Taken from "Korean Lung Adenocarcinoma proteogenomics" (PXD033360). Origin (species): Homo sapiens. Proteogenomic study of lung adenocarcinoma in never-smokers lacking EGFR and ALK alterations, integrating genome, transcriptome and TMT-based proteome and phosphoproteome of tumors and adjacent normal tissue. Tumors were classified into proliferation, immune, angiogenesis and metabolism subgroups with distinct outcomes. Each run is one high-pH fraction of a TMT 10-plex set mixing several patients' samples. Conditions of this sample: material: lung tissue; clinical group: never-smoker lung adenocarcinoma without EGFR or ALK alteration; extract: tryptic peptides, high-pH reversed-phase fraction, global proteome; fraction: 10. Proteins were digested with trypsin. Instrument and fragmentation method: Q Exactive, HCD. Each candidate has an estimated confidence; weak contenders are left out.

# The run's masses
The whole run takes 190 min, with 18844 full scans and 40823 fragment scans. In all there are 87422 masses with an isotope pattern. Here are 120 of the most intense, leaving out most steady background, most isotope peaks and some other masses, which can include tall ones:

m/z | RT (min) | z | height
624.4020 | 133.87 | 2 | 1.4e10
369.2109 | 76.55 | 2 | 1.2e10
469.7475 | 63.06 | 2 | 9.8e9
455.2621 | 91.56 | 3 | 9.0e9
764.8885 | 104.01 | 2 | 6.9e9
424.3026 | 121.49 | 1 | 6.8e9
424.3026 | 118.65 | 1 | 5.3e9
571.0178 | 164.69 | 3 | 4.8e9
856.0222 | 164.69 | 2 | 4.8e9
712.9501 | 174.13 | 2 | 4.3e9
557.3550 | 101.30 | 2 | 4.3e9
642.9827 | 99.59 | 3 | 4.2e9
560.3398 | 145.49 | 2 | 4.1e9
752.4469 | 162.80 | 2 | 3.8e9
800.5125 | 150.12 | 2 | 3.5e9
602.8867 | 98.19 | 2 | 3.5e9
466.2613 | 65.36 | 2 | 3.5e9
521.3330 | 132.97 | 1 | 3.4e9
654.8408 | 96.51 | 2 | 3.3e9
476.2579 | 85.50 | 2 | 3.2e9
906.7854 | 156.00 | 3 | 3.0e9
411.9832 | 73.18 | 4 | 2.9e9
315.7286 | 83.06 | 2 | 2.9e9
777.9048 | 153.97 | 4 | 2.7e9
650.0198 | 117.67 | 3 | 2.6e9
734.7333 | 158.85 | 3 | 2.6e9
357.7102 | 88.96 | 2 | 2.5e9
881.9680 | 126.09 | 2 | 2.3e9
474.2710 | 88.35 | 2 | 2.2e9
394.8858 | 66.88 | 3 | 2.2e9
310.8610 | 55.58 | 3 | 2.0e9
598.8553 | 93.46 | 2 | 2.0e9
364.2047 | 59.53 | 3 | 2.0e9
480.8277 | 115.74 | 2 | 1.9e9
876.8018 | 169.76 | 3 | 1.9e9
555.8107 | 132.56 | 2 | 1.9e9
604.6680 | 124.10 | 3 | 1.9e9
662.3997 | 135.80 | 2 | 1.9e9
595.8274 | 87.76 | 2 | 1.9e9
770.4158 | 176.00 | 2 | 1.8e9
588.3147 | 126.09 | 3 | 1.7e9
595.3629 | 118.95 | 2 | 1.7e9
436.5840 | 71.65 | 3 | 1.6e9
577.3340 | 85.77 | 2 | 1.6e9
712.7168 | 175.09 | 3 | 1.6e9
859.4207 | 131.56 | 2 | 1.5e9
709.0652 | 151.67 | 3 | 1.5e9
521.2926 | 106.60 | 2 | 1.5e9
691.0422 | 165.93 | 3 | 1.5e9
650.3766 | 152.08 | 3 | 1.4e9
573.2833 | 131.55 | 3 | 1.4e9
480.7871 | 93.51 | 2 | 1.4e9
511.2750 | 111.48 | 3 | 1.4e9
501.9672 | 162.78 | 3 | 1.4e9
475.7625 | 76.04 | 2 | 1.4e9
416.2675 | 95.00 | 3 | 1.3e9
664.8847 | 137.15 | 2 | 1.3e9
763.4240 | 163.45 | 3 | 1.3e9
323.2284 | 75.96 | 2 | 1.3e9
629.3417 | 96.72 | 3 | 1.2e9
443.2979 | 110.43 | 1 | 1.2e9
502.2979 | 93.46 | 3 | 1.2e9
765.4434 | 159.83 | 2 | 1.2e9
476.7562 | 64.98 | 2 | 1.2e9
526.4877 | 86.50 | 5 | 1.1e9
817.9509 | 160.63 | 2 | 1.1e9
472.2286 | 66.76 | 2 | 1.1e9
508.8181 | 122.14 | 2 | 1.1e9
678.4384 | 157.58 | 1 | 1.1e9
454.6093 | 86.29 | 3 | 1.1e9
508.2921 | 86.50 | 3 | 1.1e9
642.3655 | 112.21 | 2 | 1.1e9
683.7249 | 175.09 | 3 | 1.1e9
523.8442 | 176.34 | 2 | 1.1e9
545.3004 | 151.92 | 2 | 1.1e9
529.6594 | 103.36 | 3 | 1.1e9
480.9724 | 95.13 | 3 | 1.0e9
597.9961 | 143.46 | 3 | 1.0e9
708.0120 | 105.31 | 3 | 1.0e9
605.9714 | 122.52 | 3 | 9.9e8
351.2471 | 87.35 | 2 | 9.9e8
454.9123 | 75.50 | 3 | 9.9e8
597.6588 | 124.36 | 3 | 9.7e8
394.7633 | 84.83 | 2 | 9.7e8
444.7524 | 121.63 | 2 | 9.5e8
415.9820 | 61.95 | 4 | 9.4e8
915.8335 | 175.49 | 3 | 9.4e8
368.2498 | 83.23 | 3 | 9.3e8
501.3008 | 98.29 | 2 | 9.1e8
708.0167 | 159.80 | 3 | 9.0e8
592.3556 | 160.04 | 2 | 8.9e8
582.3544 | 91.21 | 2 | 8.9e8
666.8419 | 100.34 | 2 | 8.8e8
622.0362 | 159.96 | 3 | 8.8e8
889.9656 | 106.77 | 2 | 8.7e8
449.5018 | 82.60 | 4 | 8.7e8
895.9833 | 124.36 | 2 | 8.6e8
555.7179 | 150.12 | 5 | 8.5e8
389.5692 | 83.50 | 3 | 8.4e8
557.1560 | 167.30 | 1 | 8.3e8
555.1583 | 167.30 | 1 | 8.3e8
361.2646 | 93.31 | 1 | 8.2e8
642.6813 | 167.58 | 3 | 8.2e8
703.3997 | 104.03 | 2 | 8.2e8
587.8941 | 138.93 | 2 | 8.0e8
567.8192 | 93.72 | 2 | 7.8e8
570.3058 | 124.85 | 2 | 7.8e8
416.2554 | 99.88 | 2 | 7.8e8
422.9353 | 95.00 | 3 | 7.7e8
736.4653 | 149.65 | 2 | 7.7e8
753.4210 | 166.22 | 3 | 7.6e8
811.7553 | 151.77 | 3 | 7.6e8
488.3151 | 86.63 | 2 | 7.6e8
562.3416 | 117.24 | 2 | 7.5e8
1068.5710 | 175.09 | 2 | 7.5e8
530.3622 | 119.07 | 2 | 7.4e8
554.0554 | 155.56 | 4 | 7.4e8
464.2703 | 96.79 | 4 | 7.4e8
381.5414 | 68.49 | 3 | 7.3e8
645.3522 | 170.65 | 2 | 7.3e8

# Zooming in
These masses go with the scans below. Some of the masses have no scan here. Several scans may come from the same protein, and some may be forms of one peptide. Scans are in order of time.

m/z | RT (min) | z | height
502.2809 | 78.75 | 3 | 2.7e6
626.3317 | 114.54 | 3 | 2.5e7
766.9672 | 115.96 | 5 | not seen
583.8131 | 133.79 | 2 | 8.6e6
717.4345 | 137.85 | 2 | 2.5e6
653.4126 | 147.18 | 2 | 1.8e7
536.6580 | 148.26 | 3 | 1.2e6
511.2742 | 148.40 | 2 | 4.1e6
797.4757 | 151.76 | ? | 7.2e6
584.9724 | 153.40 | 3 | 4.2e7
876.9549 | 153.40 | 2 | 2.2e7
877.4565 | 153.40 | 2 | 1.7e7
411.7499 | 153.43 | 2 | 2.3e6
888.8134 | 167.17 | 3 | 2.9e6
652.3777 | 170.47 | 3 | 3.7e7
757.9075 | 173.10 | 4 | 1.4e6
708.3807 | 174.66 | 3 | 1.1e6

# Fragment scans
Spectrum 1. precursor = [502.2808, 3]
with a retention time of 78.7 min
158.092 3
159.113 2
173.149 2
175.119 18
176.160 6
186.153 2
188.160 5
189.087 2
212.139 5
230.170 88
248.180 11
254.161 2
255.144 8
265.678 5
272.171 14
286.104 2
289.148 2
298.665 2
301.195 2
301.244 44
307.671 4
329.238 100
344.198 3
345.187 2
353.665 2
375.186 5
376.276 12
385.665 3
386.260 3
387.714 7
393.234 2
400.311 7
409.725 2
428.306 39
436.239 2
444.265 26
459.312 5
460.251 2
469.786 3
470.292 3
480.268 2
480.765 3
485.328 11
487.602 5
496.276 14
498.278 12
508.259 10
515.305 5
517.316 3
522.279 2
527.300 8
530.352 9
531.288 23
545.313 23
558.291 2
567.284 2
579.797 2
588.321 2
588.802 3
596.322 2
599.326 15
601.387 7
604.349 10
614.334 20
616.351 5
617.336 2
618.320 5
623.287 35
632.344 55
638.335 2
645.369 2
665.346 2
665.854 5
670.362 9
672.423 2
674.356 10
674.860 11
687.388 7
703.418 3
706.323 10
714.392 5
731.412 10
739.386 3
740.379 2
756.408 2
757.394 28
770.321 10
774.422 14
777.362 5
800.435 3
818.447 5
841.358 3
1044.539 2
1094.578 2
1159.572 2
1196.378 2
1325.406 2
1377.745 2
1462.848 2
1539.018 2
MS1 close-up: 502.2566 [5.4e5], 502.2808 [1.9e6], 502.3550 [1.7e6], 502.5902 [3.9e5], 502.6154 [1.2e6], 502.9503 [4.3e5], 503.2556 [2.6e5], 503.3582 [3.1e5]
Likeliest peptide: [TMT6plex]-VDTSVSATSRPR, confident
Matched peaks:
| m/z | ion |
|---|---|
| 175.12 | y1 |
| 272.17 | y2 |
| 515.31 | y4 |
| 616.35 | y5 |
| 687.39 | y6 |
| 344.20 | y6^2+ |
| 774.42 | y7 |
| 387.71 | y7^2+ |
| 480.77 | y9^2+ |
| 531.29 | y10^2+ |
| 588.80 | y11^2+ |
| 329.24 | b1 |
| 444.27 | b2 |
| 545.31 | b3 |
| 632.34 | b4 |
| 731.41 | b5 |
| 818.45 | b6 |
| 617.34 | b10^2+ |
| 158.09 | y1-NH3 |
| 254.16 | y2-H2O |
| 255.14 | y2-NH3 |
| 498.28 | y4-NH3 |
| 599.33 | y5-NH3 |
| 670.36 | y6-NH3 |
| 756.41 | y7-H2O |
| 757.39 | y7-NH3 |
| 1044.54 | y10-NH3 |
| 522.28 | y10-H2O^2+ |
| 1159.57 | y11-NH3 |
| 579.80 | y11-H2O^2+ |
| 527.30 | b3-H2O |
| 614.33 | b4-H2O |
| 800.44 | b6-H2O |
| 301.24 | a1 |
| 517.32 | a3 |
| 604.35 | a4 |
| 703.42 | a5 |
| 496.28 | precursor-H2O^3+ |
| 189.09 | internal TS |
| 345.19 | internal TSR |
| 375.19 | internal TSVS |
| 230.17 | whole tag |

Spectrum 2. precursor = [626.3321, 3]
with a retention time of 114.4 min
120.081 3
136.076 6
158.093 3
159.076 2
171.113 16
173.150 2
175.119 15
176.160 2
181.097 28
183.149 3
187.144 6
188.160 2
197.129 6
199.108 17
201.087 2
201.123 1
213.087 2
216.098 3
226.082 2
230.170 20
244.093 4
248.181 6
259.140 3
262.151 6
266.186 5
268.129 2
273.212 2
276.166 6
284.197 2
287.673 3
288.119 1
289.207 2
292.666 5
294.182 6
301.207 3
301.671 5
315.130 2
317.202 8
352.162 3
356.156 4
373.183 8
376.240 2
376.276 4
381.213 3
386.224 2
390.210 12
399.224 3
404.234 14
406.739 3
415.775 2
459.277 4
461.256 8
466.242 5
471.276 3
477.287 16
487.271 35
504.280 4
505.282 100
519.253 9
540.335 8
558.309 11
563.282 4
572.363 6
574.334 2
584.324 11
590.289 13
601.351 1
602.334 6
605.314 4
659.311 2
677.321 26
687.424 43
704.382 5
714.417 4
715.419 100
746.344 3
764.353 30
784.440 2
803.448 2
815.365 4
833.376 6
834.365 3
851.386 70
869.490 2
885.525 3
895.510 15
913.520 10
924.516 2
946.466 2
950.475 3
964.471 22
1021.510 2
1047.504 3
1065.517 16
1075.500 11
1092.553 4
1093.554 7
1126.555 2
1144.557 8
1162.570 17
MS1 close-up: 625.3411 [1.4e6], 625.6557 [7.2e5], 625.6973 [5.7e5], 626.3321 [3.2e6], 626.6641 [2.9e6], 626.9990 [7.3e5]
Likeliest peptide: [TMT6plex]-SSTPLPTISSSAENTR, confident
Matched peaks:
| m/z | ion |
|---|---|
| 175.12 | y1 |
| 276.17 | y2 |
| 390.21 | y3 |
| 519.25 | y4 |
| 590.29 | y5 |
| 677.32 | y6 |
| 764.35 | y7 |
| 851.39 | y8 |
| 964.47 | y9 |
| 1065.52 | y10 |
| 1162.57 | y11 |
| 317.20 | b1 |
| 404.23 | b2 |
| 505.28 | b3 |
| 602.33 | b4 |
| 715.42 | b5 |
| 913.52 | b7 |
| 158.09 | y1-NH3 |
| 259.14 | y2-NH3 |
| 373.18 | y3-NH3 |
| 659.31 | y6-H2O |
| 746.34 | y7-H2O |
| 833.38 | y8-H2O |
| 834.37 | y8-NH3 |
| 946.47 | y9-H2O |
| 1047.50 | y10-H2O |
| 1144.56 | y11-H2O |
| 386.22 | b2-H2O |
| 487.27 | b3-H2O |
| 584.32 | b4-H2O |
| 895.51 | b7-H2O |
| 289.21 | a1 |
| 376.24 | a2 |
| 477.29 | a3 |
| 687.42 | a5 |
| 885.53 | a7 |
| 159.08 | internal SA |
| 171.11 | internal TP-CO |
| 181.10 | internal TP-H2O |
| 199.11 | internal TP |
| 201.09 | internal AE |
| 201.12 | internal IS |
| 216.10 | internal NT |
| 226.08 | internal EN-H2O |
| 244.09 | internal EN |
| 288.12 | internal SAE |
| 315.13 | internal AEN |
| 399.22 | internal STPL |
| 230.17 | whole tag |

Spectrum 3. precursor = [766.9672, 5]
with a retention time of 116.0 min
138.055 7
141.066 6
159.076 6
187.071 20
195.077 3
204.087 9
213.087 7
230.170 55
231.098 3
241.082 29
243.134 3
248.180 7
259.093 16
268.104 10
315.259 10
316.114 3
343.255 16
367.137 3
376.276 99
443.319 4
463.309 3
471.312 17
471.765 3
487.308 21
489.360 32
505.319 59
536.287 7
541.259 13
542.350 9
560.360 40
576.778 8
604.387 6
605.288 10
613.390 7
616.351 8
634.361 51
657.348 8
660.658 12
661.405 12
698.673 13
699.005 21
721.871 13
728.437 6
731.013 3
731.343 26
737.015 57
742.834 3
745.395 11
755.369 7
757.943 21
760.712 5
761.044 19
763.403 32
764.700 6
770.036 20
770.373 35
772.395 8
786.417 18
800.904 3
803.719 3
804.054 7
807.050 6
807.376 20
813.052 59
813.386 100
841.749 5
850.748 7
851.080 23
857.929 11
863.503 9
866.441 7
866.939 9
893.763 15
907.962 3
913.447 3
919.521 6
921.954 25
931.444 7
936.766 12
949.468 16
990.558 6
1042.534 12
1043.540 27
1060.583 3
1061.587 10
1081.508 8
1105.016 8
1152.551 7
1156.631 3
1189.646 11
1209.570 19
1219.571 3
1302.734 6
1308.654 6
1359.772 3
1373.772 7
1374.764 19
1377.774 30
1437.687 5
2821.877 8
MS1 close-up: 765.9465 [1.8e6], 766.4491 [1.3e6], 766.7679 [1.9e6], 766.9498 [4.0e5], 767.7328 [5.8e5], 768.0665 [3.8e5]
Likeliest peptide: [TMT6plex]-VAQREEELEETGNQHNDVEIEEAGEEEEK[TMT6plex] with an M+3 precursor, leaning; alternatively [TMT6plex]-VAQREEELEETGNQHN[Deamidated]DVEIEEAGEEEEK[TMT6plex] with an M+2 precursor, doubtful
The 1 Da shift has two readings: isotope or deamidation.
Matched peaks for the leading candidate:
| m/z | ion |
|---|---|
| 376.28 | y1 |
| 505.32 | y2 |
| 634.36 | y3 |
| 763.40 | y4 |
| 949.47 | y6 |
| 471.77 | b6^2+ |
| 536.29 | b7^2+ |
| 657.35 | b9^2+ |
| 721.87 | b10^2+ |
| 772.40 | b11^2+ |
| 800.90 | b12^2+ |
| 857.93 | b13^2+ |
| 921.95 | b14^2+ |
| 660.66 | b15^3+ |
| 698.67 | b16^3+ |
| 1105.02 | b17^2+ |
| 737.02 | b17^3+ |
| 770.04 | b18^3+ |
| 813.05 | b19^3+ |
| 850.75 | b20^3+ |
| 893.76 | b21^3+ |
| 936.77 | b22^3+ |
| 487.31 | y2-H2O |
| 616.35 | y3-H2O |
| 745.40 | y4-H2O |
| 913.45 | b14-NH3^2+ |
| 316.11 | internal GEE |
| 367.14 | internal HND |
| 230.17 | whole tag |
| 699.01 | b16^3+ isotope |
| 770.37 | b18^3+ isotope |
| 813.39 | b19^3+ isotope |
| 851.08 | b20^3+ isotope |

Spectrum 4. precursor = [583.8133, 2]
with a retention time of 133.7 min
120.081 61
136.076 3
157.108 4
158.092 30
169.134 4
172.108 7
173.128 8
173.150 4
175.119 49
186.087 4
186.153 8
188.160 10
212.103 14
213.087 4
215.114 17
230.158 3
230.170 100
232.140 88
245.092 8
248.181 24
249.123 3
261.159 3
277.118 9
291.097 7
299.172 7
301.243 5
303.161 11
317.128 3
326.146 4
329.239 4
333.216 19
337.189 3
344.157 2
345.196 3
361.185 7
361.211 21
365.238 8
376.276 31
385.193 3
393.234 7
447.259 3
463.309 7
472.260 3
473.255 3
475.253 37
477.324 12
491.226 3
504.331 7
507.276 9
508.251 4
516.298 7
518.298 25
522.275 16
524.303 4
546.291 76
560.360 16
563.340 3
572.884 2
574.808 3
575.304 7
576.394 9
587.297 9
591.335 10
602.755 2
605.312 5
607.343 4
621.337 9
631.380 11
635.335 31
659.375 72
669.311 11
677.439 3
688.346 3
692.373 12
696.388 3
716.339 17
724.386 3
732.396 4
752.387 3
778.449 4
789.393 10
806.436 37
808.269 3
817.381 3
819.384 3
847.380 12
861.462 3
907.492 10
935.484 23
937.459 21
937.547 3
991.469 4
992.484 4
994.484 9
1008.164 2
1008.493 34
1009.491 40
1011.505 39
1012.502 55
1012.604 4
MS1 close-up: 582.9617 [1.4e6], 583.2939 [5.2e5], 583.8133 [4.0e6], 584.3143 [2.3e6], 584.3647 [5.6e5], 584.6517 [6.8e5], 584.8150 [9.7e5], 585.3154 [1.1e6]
Likeliest peptide: [TMT6plex]-MNALFEGR, confident
Matched peaks:
| m/z | ion |
|---|---|
| 175.12 | y1 |
| 232.14 | y2 |
| 361.19 | y3 |
| 508.25 | y4 |
| 621.34 | y5 |
| 692.37 | y6 |
| 361.21 | b1 |
| 475.25 | b2 |
| 546.29 | b3 |
| 659.38 | b4 |
| 806.44 | b5 |
| 935.48 | b6 |
| 157.11 | y1-H2O |
| 158.09 | y1-NH3 |
| 215.11 | y2-NH3 |
| 344.16 | y3-NH3 |
| 491.23 | y4-NH3 |
| 789.39 | y7-NH3 |
| 333.22 | a1 |
| 447.26 | a2 |
| 518.30 | a3 |
| 631.38 | a4 |
| 778.45 | a5 |
| 907.49 | a6 |
| 574.81 | precursor-H2O^2+ |
| 575.30 | precursor-NH3^2+ |
| 186.09 | internal NA |
| 249.12 | internal FE-CO |
| 261.16 | internal LF |
| 277.12 | internal FE |
| 299.17 | internal NAL |
| 120.08 | imm. F |
| 230.17 | whole tag |

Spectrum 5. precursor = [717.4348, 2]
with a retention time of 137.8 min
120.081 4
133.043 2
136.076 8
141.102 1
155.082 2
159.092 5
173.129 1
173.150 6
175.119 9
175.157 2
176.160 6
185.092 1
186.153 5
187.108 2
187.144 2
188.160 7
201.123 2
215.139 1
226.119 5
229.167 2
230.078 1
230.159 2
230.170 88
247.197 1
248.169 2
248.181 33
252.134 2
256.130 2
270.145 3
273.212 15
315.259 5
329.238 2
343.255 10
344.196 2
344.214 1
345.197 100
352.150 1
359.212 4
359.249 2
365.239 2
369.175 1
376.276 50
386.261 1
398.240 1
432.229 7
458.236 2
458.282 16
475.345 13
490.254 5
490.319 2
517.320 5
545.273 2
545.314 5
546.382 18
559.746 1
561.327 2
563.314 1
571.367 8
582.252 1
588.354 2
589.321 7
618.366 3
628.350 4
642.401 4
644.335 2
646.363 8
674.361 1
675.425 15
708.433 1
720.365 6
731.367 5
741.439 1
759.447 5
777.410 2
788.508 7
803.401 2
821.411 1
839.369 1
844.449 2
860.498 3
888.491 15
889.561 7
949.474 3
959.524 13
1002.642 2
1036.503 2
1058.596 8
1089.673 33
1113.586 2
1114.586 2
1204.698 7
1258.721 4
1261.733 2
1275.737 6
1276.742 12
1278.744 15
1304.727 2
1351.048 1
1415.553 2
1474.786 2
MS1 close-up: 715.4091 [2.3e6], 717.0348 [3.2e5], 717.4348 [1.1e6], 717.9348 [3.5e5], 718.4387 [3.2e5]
Likeliest peptide: [TMT6plex]-DSITLLDAK[TMT6plex], confident
Matched peaks:
| m/z | ion |
|---|---|
| 376.28 | y1 |
| 675.43 | y4 |
| 788.51 | y5 |
| 889.56 | y6 |
| 1002.64 | y7 |
| 1089.67 | y8 |
| 345.20 | b1 |
| 432.23 | b2 |
| 545.31 | b3 |
| 646.36 | b4 |
| 759.45 | b5 |
| 1058.60 | b8 |
| 359.25 | y1-NH3 |
| 628.35 | b4-H2O |
| 741.44 | b5-H2O |
| 517.32 | a3 |
| 618.37 | a4 |
| 708.43 | precursor-H2O^2+ |
| 230.17 | whole tag |

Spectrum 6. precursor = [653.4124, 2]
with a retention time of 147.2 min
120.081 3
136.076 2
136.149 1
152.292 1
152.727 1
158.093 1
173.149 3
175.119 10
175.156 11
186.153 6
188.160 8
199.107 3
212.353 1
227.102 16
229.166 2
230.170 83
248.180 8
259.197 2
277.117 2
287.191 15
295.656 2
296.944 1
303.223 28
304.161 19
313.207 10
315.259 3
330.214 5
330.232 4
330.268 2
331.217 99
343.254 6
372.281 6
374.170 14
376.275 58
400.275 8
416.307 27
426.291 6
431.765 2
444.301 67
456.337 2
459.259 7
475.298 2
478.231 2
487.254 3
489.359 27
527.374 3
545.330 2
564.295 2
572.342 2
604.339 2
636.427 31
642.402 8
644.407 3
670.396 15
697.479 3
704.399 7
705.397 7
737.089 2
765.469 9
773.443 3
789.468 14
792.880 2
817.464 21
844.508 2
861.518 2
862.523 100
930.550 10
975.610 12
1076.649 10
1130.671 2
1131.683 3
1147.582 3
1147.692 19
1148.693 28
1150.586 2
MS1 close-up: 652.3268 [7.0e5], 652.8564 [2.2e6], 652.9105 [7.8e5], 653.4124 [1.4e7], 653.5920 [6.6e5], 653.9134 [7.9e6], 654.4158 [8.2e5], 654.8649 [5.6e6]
Likeliest peptide: [TMT6plex]-TLPEFIK[TMT6plex], confident
Matched peaks:
| m/z | ion |
|---|---|
| 376.28 | y1 |
| 489.36 | y2 |
| 636.43 | y3 |
| 765.47 | y4 |
| 862.52 | y5 |
| 431.77 | y5^2+ |
| 975.61 | y6 |
| 331.22 | b1 |
| 444.30 | b2 |
| 670.40 | b4 |
| 817.46 | b5 |
| 930.55 | b6 |
| 844.51 | y5-H2O |
| 426.29 | b2-H2O |
| 303.22 | a1 |
| 416.31 | a2 |
| 642.40 | a4 |
| 789.47 | a5 |
| 644.41 | precursor-H2O^2+ |
| 199.11 | internal PE-CO |
| 227.10 | internal PE |
| 277.12 | internal EF |
| 374.17 | internal PEF |
| 487.25 | internal LPEF |
| 120.08 | imm. F |
| 230.17 | whole tag |

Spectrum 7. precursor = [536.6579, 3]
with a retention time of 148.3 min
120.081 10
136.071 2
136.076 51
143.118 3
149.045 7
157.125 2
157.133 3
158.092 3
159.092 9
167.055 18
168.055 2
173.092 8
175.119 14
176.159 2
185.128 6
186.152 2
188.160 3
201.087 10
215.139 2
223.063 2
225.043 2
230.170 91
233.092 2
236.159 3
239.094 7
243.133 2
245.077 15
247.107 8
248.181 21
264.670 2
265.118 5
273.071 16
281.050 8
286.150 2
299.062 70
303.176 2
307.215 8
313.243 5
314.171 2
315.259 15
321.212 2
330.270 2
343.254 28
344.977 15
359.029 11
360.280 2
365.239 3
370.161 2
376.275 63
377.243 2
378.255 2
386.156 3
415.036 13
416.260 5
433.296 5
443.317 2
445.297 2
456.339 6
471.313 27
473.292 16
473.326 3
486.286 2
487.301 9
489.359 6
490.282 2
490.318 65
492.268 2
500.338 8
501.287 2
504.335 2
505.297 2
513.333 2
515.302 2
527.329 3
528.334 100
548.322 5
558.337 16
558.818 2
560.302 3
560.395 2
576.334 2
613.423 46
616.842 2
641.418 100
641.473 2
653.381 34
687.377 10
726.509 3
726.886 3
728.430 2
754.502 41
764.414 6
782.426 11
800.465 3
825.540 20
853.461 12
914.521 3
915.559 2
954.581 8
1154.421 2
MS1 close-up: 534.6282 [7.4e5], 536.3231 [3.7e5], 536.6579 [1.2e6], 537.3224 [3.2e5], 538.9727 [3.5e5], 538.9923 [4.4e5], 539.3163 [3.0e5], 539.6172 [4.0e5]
Likeliest peptide: [TMT6plex]-IQGIIAEYNK[TMT6plex] with an M+1 precursor, confident
Matched peaks:
| m/z | ion |
|---|---|
| 376.28 | y1 |
| 490.32 | y2 |
| 653.38 | y3 |
| 782.43 | y4 |
| 853.46 | y5 |
| 343.25 | b1 |
| 471.31 | b2 |
| 528.33 | b3 |
| 641.42 | b4 |
| 754.50 | b5 |
| 825.54 | b6 |
| 954.58 | b7 |
| 473.29 | y2-NH3 |
| 764.41 | y4-H2O |
| 315.26 | a1 |
| 443.32 | a2 |
| 500.34 | a3 |
| 613.42 | a4 |
| 726.51 | a5 |
| 157.13 | internal IA-CO |
| 173.09 | internal AE-CO |
| 185.13 | internal IA |
| 201.09 | internal AE |
| 314.17 | internal IAE |
| 136.08 | imm. Y |
| 230.17 | whole tag |

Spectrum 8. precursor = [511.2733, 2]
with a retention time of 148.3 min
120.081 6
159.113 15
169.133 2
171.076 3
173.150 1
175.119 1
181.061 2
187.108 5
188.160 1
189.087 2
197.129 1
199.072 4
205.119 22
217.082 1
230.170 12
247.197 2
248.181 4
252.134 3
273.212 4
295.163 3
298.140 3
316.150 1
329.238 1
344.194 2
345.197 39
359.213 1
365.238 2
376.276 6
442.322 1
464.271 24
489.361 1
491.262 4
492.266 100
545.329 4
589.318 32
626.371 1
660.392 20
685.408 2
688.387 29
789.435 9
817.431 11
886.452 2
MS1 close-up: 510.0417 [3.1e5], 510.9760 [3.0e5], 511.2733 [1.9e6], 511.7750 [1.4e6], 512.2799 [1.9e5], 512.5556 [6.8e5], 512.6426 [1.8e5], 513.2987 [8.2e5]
Likeliest peptide: [TMT6plex]-DFPVESV, fairly confident
Matched peaks:
| m/z | ion |
|---|---|
| 205.12 | y2 |
| 345.20 | b1 |
| 492.27 | b2 |
| 589.32 | b3 |
| 688.39 | b4 |
| 817.43 | b5 |
| 187.11 | y2-H2O |
| 316.15 | y3-H2O |
| 886.45 | b6-H2O |
| 464.27 | a2 |
| 660.39 | a4 |
| 789.44 | a5 |
| 169.13 | internal PV-CO |
| 189.09 | internal ES-CO |
| 197.13 | internal PV |
| 199.07 | internal ES-H2O |
| 217.08 | internal ES |
| 120.08 | imm. F |
| 230.17 | whole tag |

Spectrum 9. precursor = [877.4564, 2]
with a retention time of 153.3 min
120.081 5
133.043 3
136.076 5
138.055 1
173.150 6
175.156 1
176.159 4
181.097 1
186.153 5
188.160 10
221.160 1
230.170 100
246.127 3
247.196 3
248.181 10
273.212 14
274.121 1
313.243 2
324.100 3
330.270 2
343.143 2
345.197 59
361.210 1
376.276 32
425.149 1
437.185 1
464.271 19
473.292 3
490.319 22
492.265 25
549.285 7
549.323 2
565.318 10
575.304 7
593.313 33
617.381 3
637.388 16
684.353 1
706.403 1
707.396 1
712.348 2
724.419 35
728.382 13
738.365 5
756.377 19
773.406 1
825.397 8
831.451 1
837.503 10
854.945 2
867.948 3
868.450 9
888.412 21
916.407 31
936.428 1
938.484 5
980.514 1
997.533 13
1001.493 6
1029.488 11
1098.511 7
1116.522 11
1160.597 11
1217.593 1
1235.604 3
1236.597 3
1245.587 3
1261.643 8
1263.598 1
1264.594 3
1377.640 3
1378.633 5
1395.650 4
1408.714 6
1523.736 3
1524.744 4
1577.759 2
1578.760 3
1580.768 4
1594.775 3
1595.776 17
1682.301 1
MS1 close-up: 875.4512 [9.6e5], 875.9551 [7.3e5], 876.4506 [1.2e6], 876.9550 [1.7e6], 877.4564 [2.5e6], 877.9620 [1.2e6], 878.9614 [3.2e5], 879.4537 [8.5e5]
Likeliest peptide: [TMT6plex]-DFTYC[Carbamidomethyl]ISFNK[TMT6plex] with an M+1 precursor, confident
Matched peaks:
| m/z | ion |
|---|---|
| 376.28 | y1 |
| 490.32 | y2 |
| 637.39 | y3 |
| 724.42 | y4 |
| 837.50 | y5 |
| 997.53 | y6 |
| 1160.60 | y7 |
| 1261.64 | y8 |
| 1408.71 | y9 |
| 345.20 | b1 |
| 492.27 | b2 |
| 593.31 | b3 |
| 756.38 | b4 |
| 916.41 | b5 |
| 1029.49 | b6 |
| 1116.52 | b7 |
| 1263.60 | b8 |
| 1377.64 | b9 |
| 473.29 | y2-NH3 |
| 706.40 | y4-H2O |
| 707.40 | y4-NH3 |
| 980.51 | y6-NH3 |
| 575.30 | b3-H2O |
| 738.37 | b4-H2O |
| 1098.51 | b7-H2O |
| 1245.59 | b8-H2O |
| 464.27 | a2 |
| 565.32 | a3 |
| 728.38 | a4 |
| 888.41 | a5 |
| 1001.49 | a6 |
| 1235.60 | a8 |
| 867.95 | precursor-H2O^2+ |
| 868.45 | precursor-NH3^2+ |
| 246.13 | internal C[Carbamidomethyl]I-CO |
| 274.12 | internal C[Carbamidomethyl]I |
| 324.10 | internal YC[Carbamidomethyl] |
| 425.15 | internal TYC[Carbamidomethyl] |
| 437.19 | internal YC[Carbamidomethyl]I |
| 120.08 | imm. F |
| 133.04 | imm. C(cam) |
| 136.08 | imm. Y |
| 230.17 | whole tag |
| 1236.60 | a8 isotope |
| 1264.59 | b8 isotope |
| 1378.63 | b9 isotope |

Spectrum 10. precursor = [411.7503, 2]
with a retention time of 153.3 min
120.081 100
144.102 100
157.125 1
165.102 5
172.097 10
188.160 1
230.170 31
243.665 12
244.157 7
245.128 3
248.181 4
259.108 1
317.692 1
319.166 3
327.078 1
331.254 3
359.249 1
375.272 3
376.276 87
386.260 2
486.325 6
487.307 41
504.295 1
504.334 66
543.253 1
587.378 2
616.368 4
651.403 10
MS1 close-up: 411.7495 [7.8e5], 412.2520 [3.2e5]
Likeliest peptide: no peptide assigned

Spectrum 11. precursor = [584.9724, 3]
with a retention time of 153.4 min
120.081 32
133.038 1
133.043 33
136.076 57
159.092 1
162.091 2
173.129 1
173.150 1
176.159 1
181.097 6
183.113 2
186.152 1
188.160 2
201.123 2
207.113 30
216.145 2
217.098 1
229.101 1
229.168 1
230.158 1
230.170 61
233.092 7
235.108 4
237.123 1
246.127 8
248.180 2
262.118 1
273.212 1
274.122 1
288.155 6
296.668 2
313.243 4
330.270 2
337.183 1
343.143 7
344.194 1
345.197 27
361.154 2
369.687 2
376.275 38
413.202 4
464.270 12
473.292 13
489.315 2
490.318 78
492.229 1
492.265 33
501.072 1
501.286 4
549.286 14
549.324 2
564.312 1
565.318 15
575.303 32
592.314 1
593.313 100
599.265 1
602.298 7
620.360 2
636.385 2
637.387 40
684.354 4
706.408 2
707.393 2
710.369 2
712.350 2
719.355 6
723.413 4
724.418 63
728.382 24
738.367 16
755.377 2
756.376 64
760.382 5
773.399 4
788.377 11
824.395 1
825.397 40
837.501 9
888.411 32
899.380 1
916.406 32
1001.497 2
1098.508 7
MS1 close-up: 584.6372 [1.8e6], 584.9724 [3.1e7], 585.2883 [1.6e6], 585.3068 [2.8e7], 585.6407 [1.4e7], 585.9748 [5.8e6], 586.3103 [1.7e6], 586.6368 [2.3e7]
Likeliest peptide: [TMT6plex]-DFTYC[Carbamidomethyl]ISFNK[TMT6plex], confident
Matched peaks:
| m/z | ion |
|---|---|
| 376.28 | y1 |
| 490.32 | y2 |
| 637.39 | y3 |
| 724.42 | y4 |
| 837.50 | y5 |
| 345.20 | b1 |
| 492.27 | b2 |
| 593.31 | b3 |
| 756.38 | b4 |
| 916.41 | b5 |
| 473.29 | y2-NH3 |
| 620.36 | y3-NH3 |
| 706.41 | y4-H2O |
| 707.39 | y4-NH3 |
| 575.30 | b3-H2O |
| 738.37 | b4-H2O |
| 1098.51 | b7-H2O |
| 464.27 | a2 |
| 565.32 | a3 |
| 728.38 | a4 |
| 888.41 | a5 |
| 173.13 | internal IS-CO |
| 183.11 | internal IS-H2O |
| 201.12 | internal IS |
| 207.11 | internal SF-CO |
| 217.10 | internal SF-H2O |
| 235.11 | internal SF |
| 246.13 | internal C[Carbamidomethyl]I-CO |
| 262.12 | internal FN |
| 274.12 | internal C[Carbamidomethyl]I |
| 343.14 | internal C[Carbamidomethyl]IS-H2O |
| 361.15 | internal C[Carbamidomethyl]IS |
| 120.08 | imm. F |
| 133.04 | imm. C(cam) |
| 136.08 | imm. Y |
| 230.17 | whole tag |

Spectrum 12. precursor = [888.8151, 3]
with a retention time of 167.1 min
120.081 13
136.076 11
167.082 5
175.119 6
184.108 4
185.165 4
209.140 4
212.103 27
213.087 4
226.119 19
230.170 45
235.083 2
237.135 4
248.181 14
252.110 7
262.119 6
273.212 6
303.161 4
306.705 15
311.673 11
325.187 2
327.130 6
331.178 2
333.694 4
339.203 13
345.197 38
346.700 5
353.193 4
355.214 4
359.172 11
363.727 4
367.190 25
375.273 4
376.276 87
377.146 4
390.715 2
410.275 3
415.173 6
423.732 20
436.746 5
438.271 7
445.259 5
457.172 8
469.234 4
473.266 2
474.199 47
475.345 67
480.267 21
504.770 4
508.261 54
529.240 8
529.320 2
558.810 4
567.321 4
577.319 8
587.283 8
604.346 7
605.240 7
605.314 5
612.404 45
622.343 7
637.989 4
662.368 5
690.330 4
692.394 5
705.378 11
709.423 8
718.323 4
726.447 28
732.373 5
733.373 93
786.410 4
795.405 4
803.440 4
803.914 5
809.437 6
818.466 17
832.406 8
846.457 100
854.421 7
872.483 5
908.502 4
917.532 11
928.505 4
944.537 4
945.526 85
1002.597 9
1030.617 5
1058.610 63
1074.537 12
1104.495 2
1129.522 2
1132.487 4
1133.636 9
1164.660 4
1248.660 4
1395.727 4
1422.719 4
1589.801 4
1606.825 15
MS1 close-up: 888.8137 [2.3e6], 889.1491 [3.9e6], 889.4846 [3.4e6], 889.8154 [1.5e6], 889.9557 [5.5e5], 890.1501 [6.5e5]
Likeliest peptide: [TMT6plex]-DYPQLVLPNFDMLYNHVK[TMT6plex], confident
Matched peaks:
| m/z | ion |
|---|---|
| 376.28 | y1 |
| 475.35 | y2 |
| 612.40 | y3 |
| 306.71 | y3^2+ |
| 726.45 | y4 |
| 363.73 | y4^2+ |
| 445.26 | y5^2+ |
| 1002.60 | y6 |
| 1133.64 | y7 |
| 567.32 | y7^2+ |
| 1248.66 | y8 |
| 1395.73 | y9 |
| 1606.83 | y11 |
| 803.91 | y11^2+ |
| 345.20 | b1 |
| 508.26 | b2 |
| 605.31 | b3 |
| 733.37 | b4 |
| 846.46 | b5 |
| 945.53 | b6 |
| 1058.61 | b7 |
| 709.42 | y4-NH3 |
| 355.21 | y4-NH3^2+ |
| 872.48 | y5-NH3 |
| 436.75 | y5-NH3^2+ |
| 558.81 | y7-NH3^2+ |
| 1589.80 | y11-NH3 |
| 795.41 | y11-NH3^2+ |
| 928.51 | b6-NH3 |
| 480.27 | a2 |
| 577.32 | a3 |
| 705.38 | a4 |
| 818.47 | a5 |
| 917.53 | a6 |
| 1030.62 | a7 |
| 184.11 | internal PN-CO |
| 209.14 | internal HV-CO |
| 212.10 | internal PN |
| 226.12 | internal PQ |
| 237.14 | internal HV |
| 252.11 | internal NH |
| 262.12 | internal NF |
| 325.19 | internal LPN |
| 339.20 | internal PQL |
| 359.17 | internal PNF |
| 377.15 | internal NFD |
| 415.17 | internal YNH |
| 438.27 | internal PQLV |
| 474.20 | internal PNFD |
| 605.24 | internal PNFDM |
| 718.32 | internal PNFDML |
| 120.08 | imm. F |
| 136.08 | imm. Y |
| 230.17 | whole tag |

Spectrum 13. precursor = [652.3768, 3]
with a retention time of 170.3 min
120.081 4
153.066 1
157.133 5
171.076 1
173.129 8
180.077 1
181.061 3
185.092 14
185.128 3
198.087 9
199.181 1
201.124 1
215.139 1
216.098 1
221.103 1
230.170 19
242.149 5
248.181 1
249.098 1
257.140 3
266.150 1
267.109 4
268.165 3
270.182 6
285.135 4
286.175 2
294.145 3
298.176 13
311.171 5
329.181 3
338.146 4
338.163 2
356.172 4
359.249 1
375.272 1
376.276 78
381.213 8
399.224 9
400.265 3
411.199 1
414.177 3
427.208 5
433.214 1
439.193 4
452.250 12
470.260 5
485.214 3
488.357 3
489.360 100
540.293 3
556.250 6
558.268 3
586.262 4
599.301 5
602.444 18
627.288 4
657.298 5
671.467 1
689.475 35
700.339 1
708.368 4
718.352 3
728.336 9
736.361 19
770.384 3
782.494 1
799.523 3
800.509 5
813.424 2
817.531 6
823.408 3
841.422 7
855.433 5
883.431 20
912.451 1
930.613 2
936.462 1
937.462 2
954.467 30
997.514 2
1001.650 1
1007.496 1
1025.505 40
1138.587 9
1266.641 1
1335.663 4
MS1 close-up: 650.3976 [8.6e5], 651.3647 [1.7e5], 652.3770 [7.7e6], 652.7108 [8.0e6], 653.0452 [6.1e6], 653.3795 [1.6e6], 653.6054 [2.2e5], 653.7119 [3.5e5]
Likeliest peptide: [Acetyl]-AALTAEHFAALQSLLK[TMT6plex], confident
Matched peaks:
| m/z | ion |
|---|---|
| 376.28 | y1 |
| 489.36 | y2 |
| 602.44 | y3 |
| 689.48 | y4 |
| 817.53 | y5 |
| 930.61 | y6 |
| 1001.65 | y7 |
| 185.09 | b2 |
| 298.18 | b3 |
| 399.22 | b4 |
| 470.26 | b5 |
| 599.30 | b6 |
| 736.36 | b7 |
| 883.43 | b8 |
| 954.47 | b9 |
| 1025.51 | b10 |
| 1138.59 | b11 |
| 1266.64 | b12 |
| 359.25 | y1-NH3 |
| 671.47 | y4-H2O |
| 799.52 | y5-H2O |
| 800.51 | y5-NH3 |
| 400.27 | y5-H2O^2+ |
| 381.21 | b4-H2O |
| 452.25 | b5-H2O |
| 718.35 | b7-H2O |
| 433.21 | b8-H2O^2+ |
| 936.46 | b9-H2O |
| 1007.50 | b10-H2O |
| 1335.66 | b13-H2O |
| 270.18 | a3 |
| 708.37 | a7 |
| 855.43 | a8 |
| 997.51 | a10 |
| 157.13 | internal AL-CO |
| 173.13 | internal SL-CO |
| 185.13 | internal AL |
| 198.09 | internal QS-H2O |
| 201.12 | internal SL |
| 215.14 | internal LT |
| 216.10 | internal QS |
| 242.15 | internal LQ |
| 249.10 | internal EH-H2O |
| 257.14 | internal HF-CO |
| 267.11 | internal EH |
| 268.17 | internal ALT-H2O |
| 285.14 | internal HF |
| 286.18 | internal ALT |
| 311.17 | internal LQS-H2O |
| 329.18 | internal LQS |
| 338.15 | internal AEH |
| 356.17 | internal HFA |
| 414.18 | internal EHF |
| 427.21 | internal HFAA |
| 439.19 | internal TAEH |
| 485.21 | internal AEHF |
| 120.08 | imm. F |
| 230.17 | whole tag |

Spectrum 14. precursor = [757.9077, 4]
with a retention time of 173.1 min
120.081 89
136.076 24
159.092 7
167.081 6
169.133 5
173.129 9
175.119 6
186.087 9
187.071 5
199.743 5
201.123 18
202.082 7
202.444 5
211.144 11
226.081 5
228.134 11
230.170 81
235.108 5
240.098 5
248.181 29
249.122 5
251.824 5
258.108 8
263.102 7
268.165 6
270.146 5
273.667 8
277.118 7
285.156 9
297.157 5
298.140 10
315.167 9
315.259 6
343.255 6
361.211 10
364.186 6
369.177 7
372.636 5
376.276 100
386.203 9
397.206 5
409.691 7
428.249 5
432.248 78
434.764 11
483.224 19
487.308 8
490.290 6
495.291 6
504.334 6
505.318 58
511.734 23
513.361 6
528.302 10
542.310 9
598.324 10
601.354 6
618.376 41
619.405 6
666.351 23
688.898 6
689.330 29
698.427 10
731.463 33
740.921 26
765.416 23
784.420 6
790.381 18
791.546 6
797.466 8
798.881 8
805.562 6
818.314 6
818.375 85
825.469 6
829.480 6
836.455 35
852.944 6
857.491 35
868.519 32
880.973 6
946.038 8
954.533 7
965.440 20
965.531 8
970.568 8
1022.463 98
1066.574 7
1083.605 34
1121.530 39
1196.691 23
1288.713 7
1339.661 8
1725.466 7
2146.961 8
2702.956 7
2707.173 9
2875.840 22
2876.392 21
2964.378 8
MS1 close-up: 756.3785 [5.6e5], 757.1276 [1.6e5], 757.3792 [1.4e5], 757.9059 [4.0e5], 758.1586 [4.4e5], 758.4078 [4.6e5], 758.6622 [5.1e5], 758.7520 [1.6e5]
Likeliest peptide: [TMT6plex]-MAPC[Carbamidomethyl]EFGVLNSLANVLSQHLNQK[TMT6plex], confident
Matched peaks:
| m/z | ion |
|---|---|
| 376.28 | y1 |
| 504.33 | y2 |
| 618.38 | y3 |
| 731.46 | y4 |
| 868.52 | y5 |
| 434.76 | y5^2+ |
| 1083.61 | y7 |
| 542.31 | y7^2+ |
| 1196.69 | y8 |
| 740.92 | y11^2+ |
| 797.47 | y12^2+ |
| 361.21 | b1 |
| 432.25 | b2 |
| 689.33 | b4 |
| 818.38 | b5 |
| 965.44 | b6 |
| 1022.46 | b7 |
| 1121.53 | b8 |
| 487.31 | y2-NH3 |
| 601.35 | y3-NH3 |
| 1066.57 | y7-NH3 |
| 946.04 | y15-NH3^2+ |
| 790.38 | a5 |
| 173.13 | internal SL-CO |
| 186.09 | internal AN |
| 201.12 | internal SL |
| 202.08 | internal NS |
| 228.13 | internal LN |
| 249.12 | internal EF-CO |
| 277.12 | internal EF |
| 285.16 | internal ANV |
| 297.16 | internal LNS-H2O |
| 315.17 | internal LNS |
| 386.20 | internal NSLA |
| 428.25 | internal LNSL |
| 120.08 | imm. F |
| 230.17 | whole tag |

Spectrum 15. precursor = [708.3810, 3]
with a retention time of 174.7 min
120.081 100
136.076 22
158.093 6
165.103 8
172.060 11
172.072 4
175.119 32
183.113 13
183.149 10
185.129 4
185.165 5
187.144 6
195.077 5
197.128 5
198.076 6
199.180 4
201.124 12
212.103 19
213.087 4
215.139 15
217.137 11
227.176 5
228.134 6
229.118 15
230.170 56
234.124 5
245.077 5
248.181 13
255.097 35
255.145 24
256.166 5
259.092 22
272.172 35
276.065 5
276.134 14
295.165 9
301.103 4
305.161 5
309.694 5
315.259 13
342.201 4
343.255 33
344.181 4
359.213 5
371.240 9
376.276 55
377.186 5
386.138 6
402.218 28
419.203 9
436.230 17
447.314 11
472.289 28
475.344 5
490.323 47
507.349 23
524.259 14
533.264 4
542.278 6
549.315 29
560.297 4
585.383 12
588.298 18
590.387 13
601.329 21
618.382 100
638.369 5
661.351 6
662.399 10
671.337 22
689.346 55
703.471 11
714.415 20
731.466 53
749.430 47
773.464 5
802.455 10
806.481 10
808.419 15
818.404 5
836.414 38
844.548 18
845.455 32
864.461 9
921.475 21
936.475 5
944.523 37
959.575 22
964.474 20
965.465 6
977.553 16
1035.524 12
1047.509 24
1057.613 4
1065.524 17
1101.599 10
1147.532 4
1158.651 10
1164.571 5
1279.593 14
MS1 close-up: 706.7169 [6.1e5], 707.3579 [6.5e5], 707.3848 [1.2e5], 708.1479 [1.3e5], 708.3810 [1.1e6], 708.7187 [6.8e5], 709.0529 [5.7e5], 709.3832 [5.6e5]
Likeliest peptide: [TMT6plex]-LFQLLDENGDSLINFR, confident
Matched peaks:
| m/z | ion |
|---|---|
| 175.12 | y1 |
| 436.23 | y3 |
| 549.32 | y4 |
| 662.40 | y5 |
| 749.43 | y6 |
| 864.46 | y7 |
| 921.48 | y8 |
| 1035.52 | y9 |
| 1164.57 | y10 |
| 1279.59 | y11 |
| 343.26 | b1 |
| 490.32 | b2 |
| 618.38 | b3 |
| 731.47 | b4 |
| 844.55 | b5 |
| 959.58 | b6 |
| 158.09 | y1-NH3 |
| 305.16 | y2-NH3 |
| 419.20 | y3-NH3 |
| 1147.53 | y10-NH3 |
| 315.26 | a1 |
| 590.39 | a3 |
| 703.47 | a4 |
| 342.20 | internal LLD |
| 120.08 | imm. F |
| 230.17 | whole tag |

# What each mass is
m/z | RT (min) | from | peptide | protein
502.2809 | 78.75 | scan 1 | [TMT6plex]-VDTSVSATSRPR | PNPLA6
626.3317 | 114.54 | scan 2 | [TMT6plex]-SSTPLPTISSSAENTR | TMPO
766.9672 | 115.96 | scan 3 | [TMT6plex]-VAQREEELEETGNQHNDVEIEEAGEEEEK[TMT6plex] with an M+3 precursor (uncertain) | PNN
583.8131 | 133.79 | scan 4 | [TMT6plex]-MNALFEGR | PNN
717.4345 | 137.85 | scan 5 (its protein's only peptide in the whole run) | [TMT6plex]-DSITLLDAK[TMT6plex] | MTBP (rests on one peptide)
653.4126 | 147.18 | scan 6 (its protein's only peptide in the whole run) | [TMT6plex]-TLPEFIK[TMT6plex] | THEMIS2 (rests on one peptide)
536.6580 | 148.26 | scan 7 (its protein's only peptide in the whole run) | [TMT6plex]-IQGIIAEYNK[TMT6plex] with an M+1 precursor | TBC1D9 (rests on one peptide)
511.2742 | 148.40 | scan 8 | [TMT6plex]-DFPVESV | PNN
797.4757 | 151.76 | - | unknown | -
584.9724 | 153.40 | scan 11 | [TMT6plex]-DFTYC[Carbamidomethyl]ISFNK[TMT6plex] | HLA-DMB
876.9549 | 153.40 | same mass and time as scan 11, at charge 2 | [TMT6plex]-DFTYC[Carbamidomethyl]ISFNK[TMT6plex] | HLA-DMB
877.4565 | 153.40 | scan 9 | [TMT6plex]-DFTYC[Carbamidomethyl]ISFNK[TMT6plex] with an M+1 precursor | HLA-DMB
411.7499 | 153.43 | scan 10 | unknown | -
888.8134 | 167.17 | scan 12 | [TMT6plex]-DYPQLVLPNFDMLYNHVK[TMT6plex] | XPO5
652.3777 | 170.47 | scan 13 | [Acetyl]-AALTAEHFAALQSLLK[TMT6plex] | COMMD9
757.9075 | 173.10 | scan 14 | [TMT6plex]-MAPC[Carbamidomethyl]EFGVLNSLANVLSQHLNQK[TMT6plex] | HLA-DMB
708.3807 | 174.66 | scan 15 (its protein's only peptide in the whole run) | [TMT6plex]-LFQLLDENGDSLINFR | TBC1D9 (rests on one peptide)

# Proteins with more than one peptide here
- Scans 3, 4 and 8: 3 peptides of Pinin (PNN, Q9H307). These scans cover residues 263-270, 312-340 and 529-535 of its 717 residues.
- Scans 7 and 15: 2 peptides of TBC1 domain family member 9 (TBC1D9, Q6ZT07). These scans cover residues 119-128 and 894-909 of its 1266 residues.
- Scans 9, 11 and 14: 2 peptides of HLA class II histocompatibility antigen, DM beta chain (HLA-DMB, P28068). These scans cover residues 39-48 and 61-83 of its 263 residues.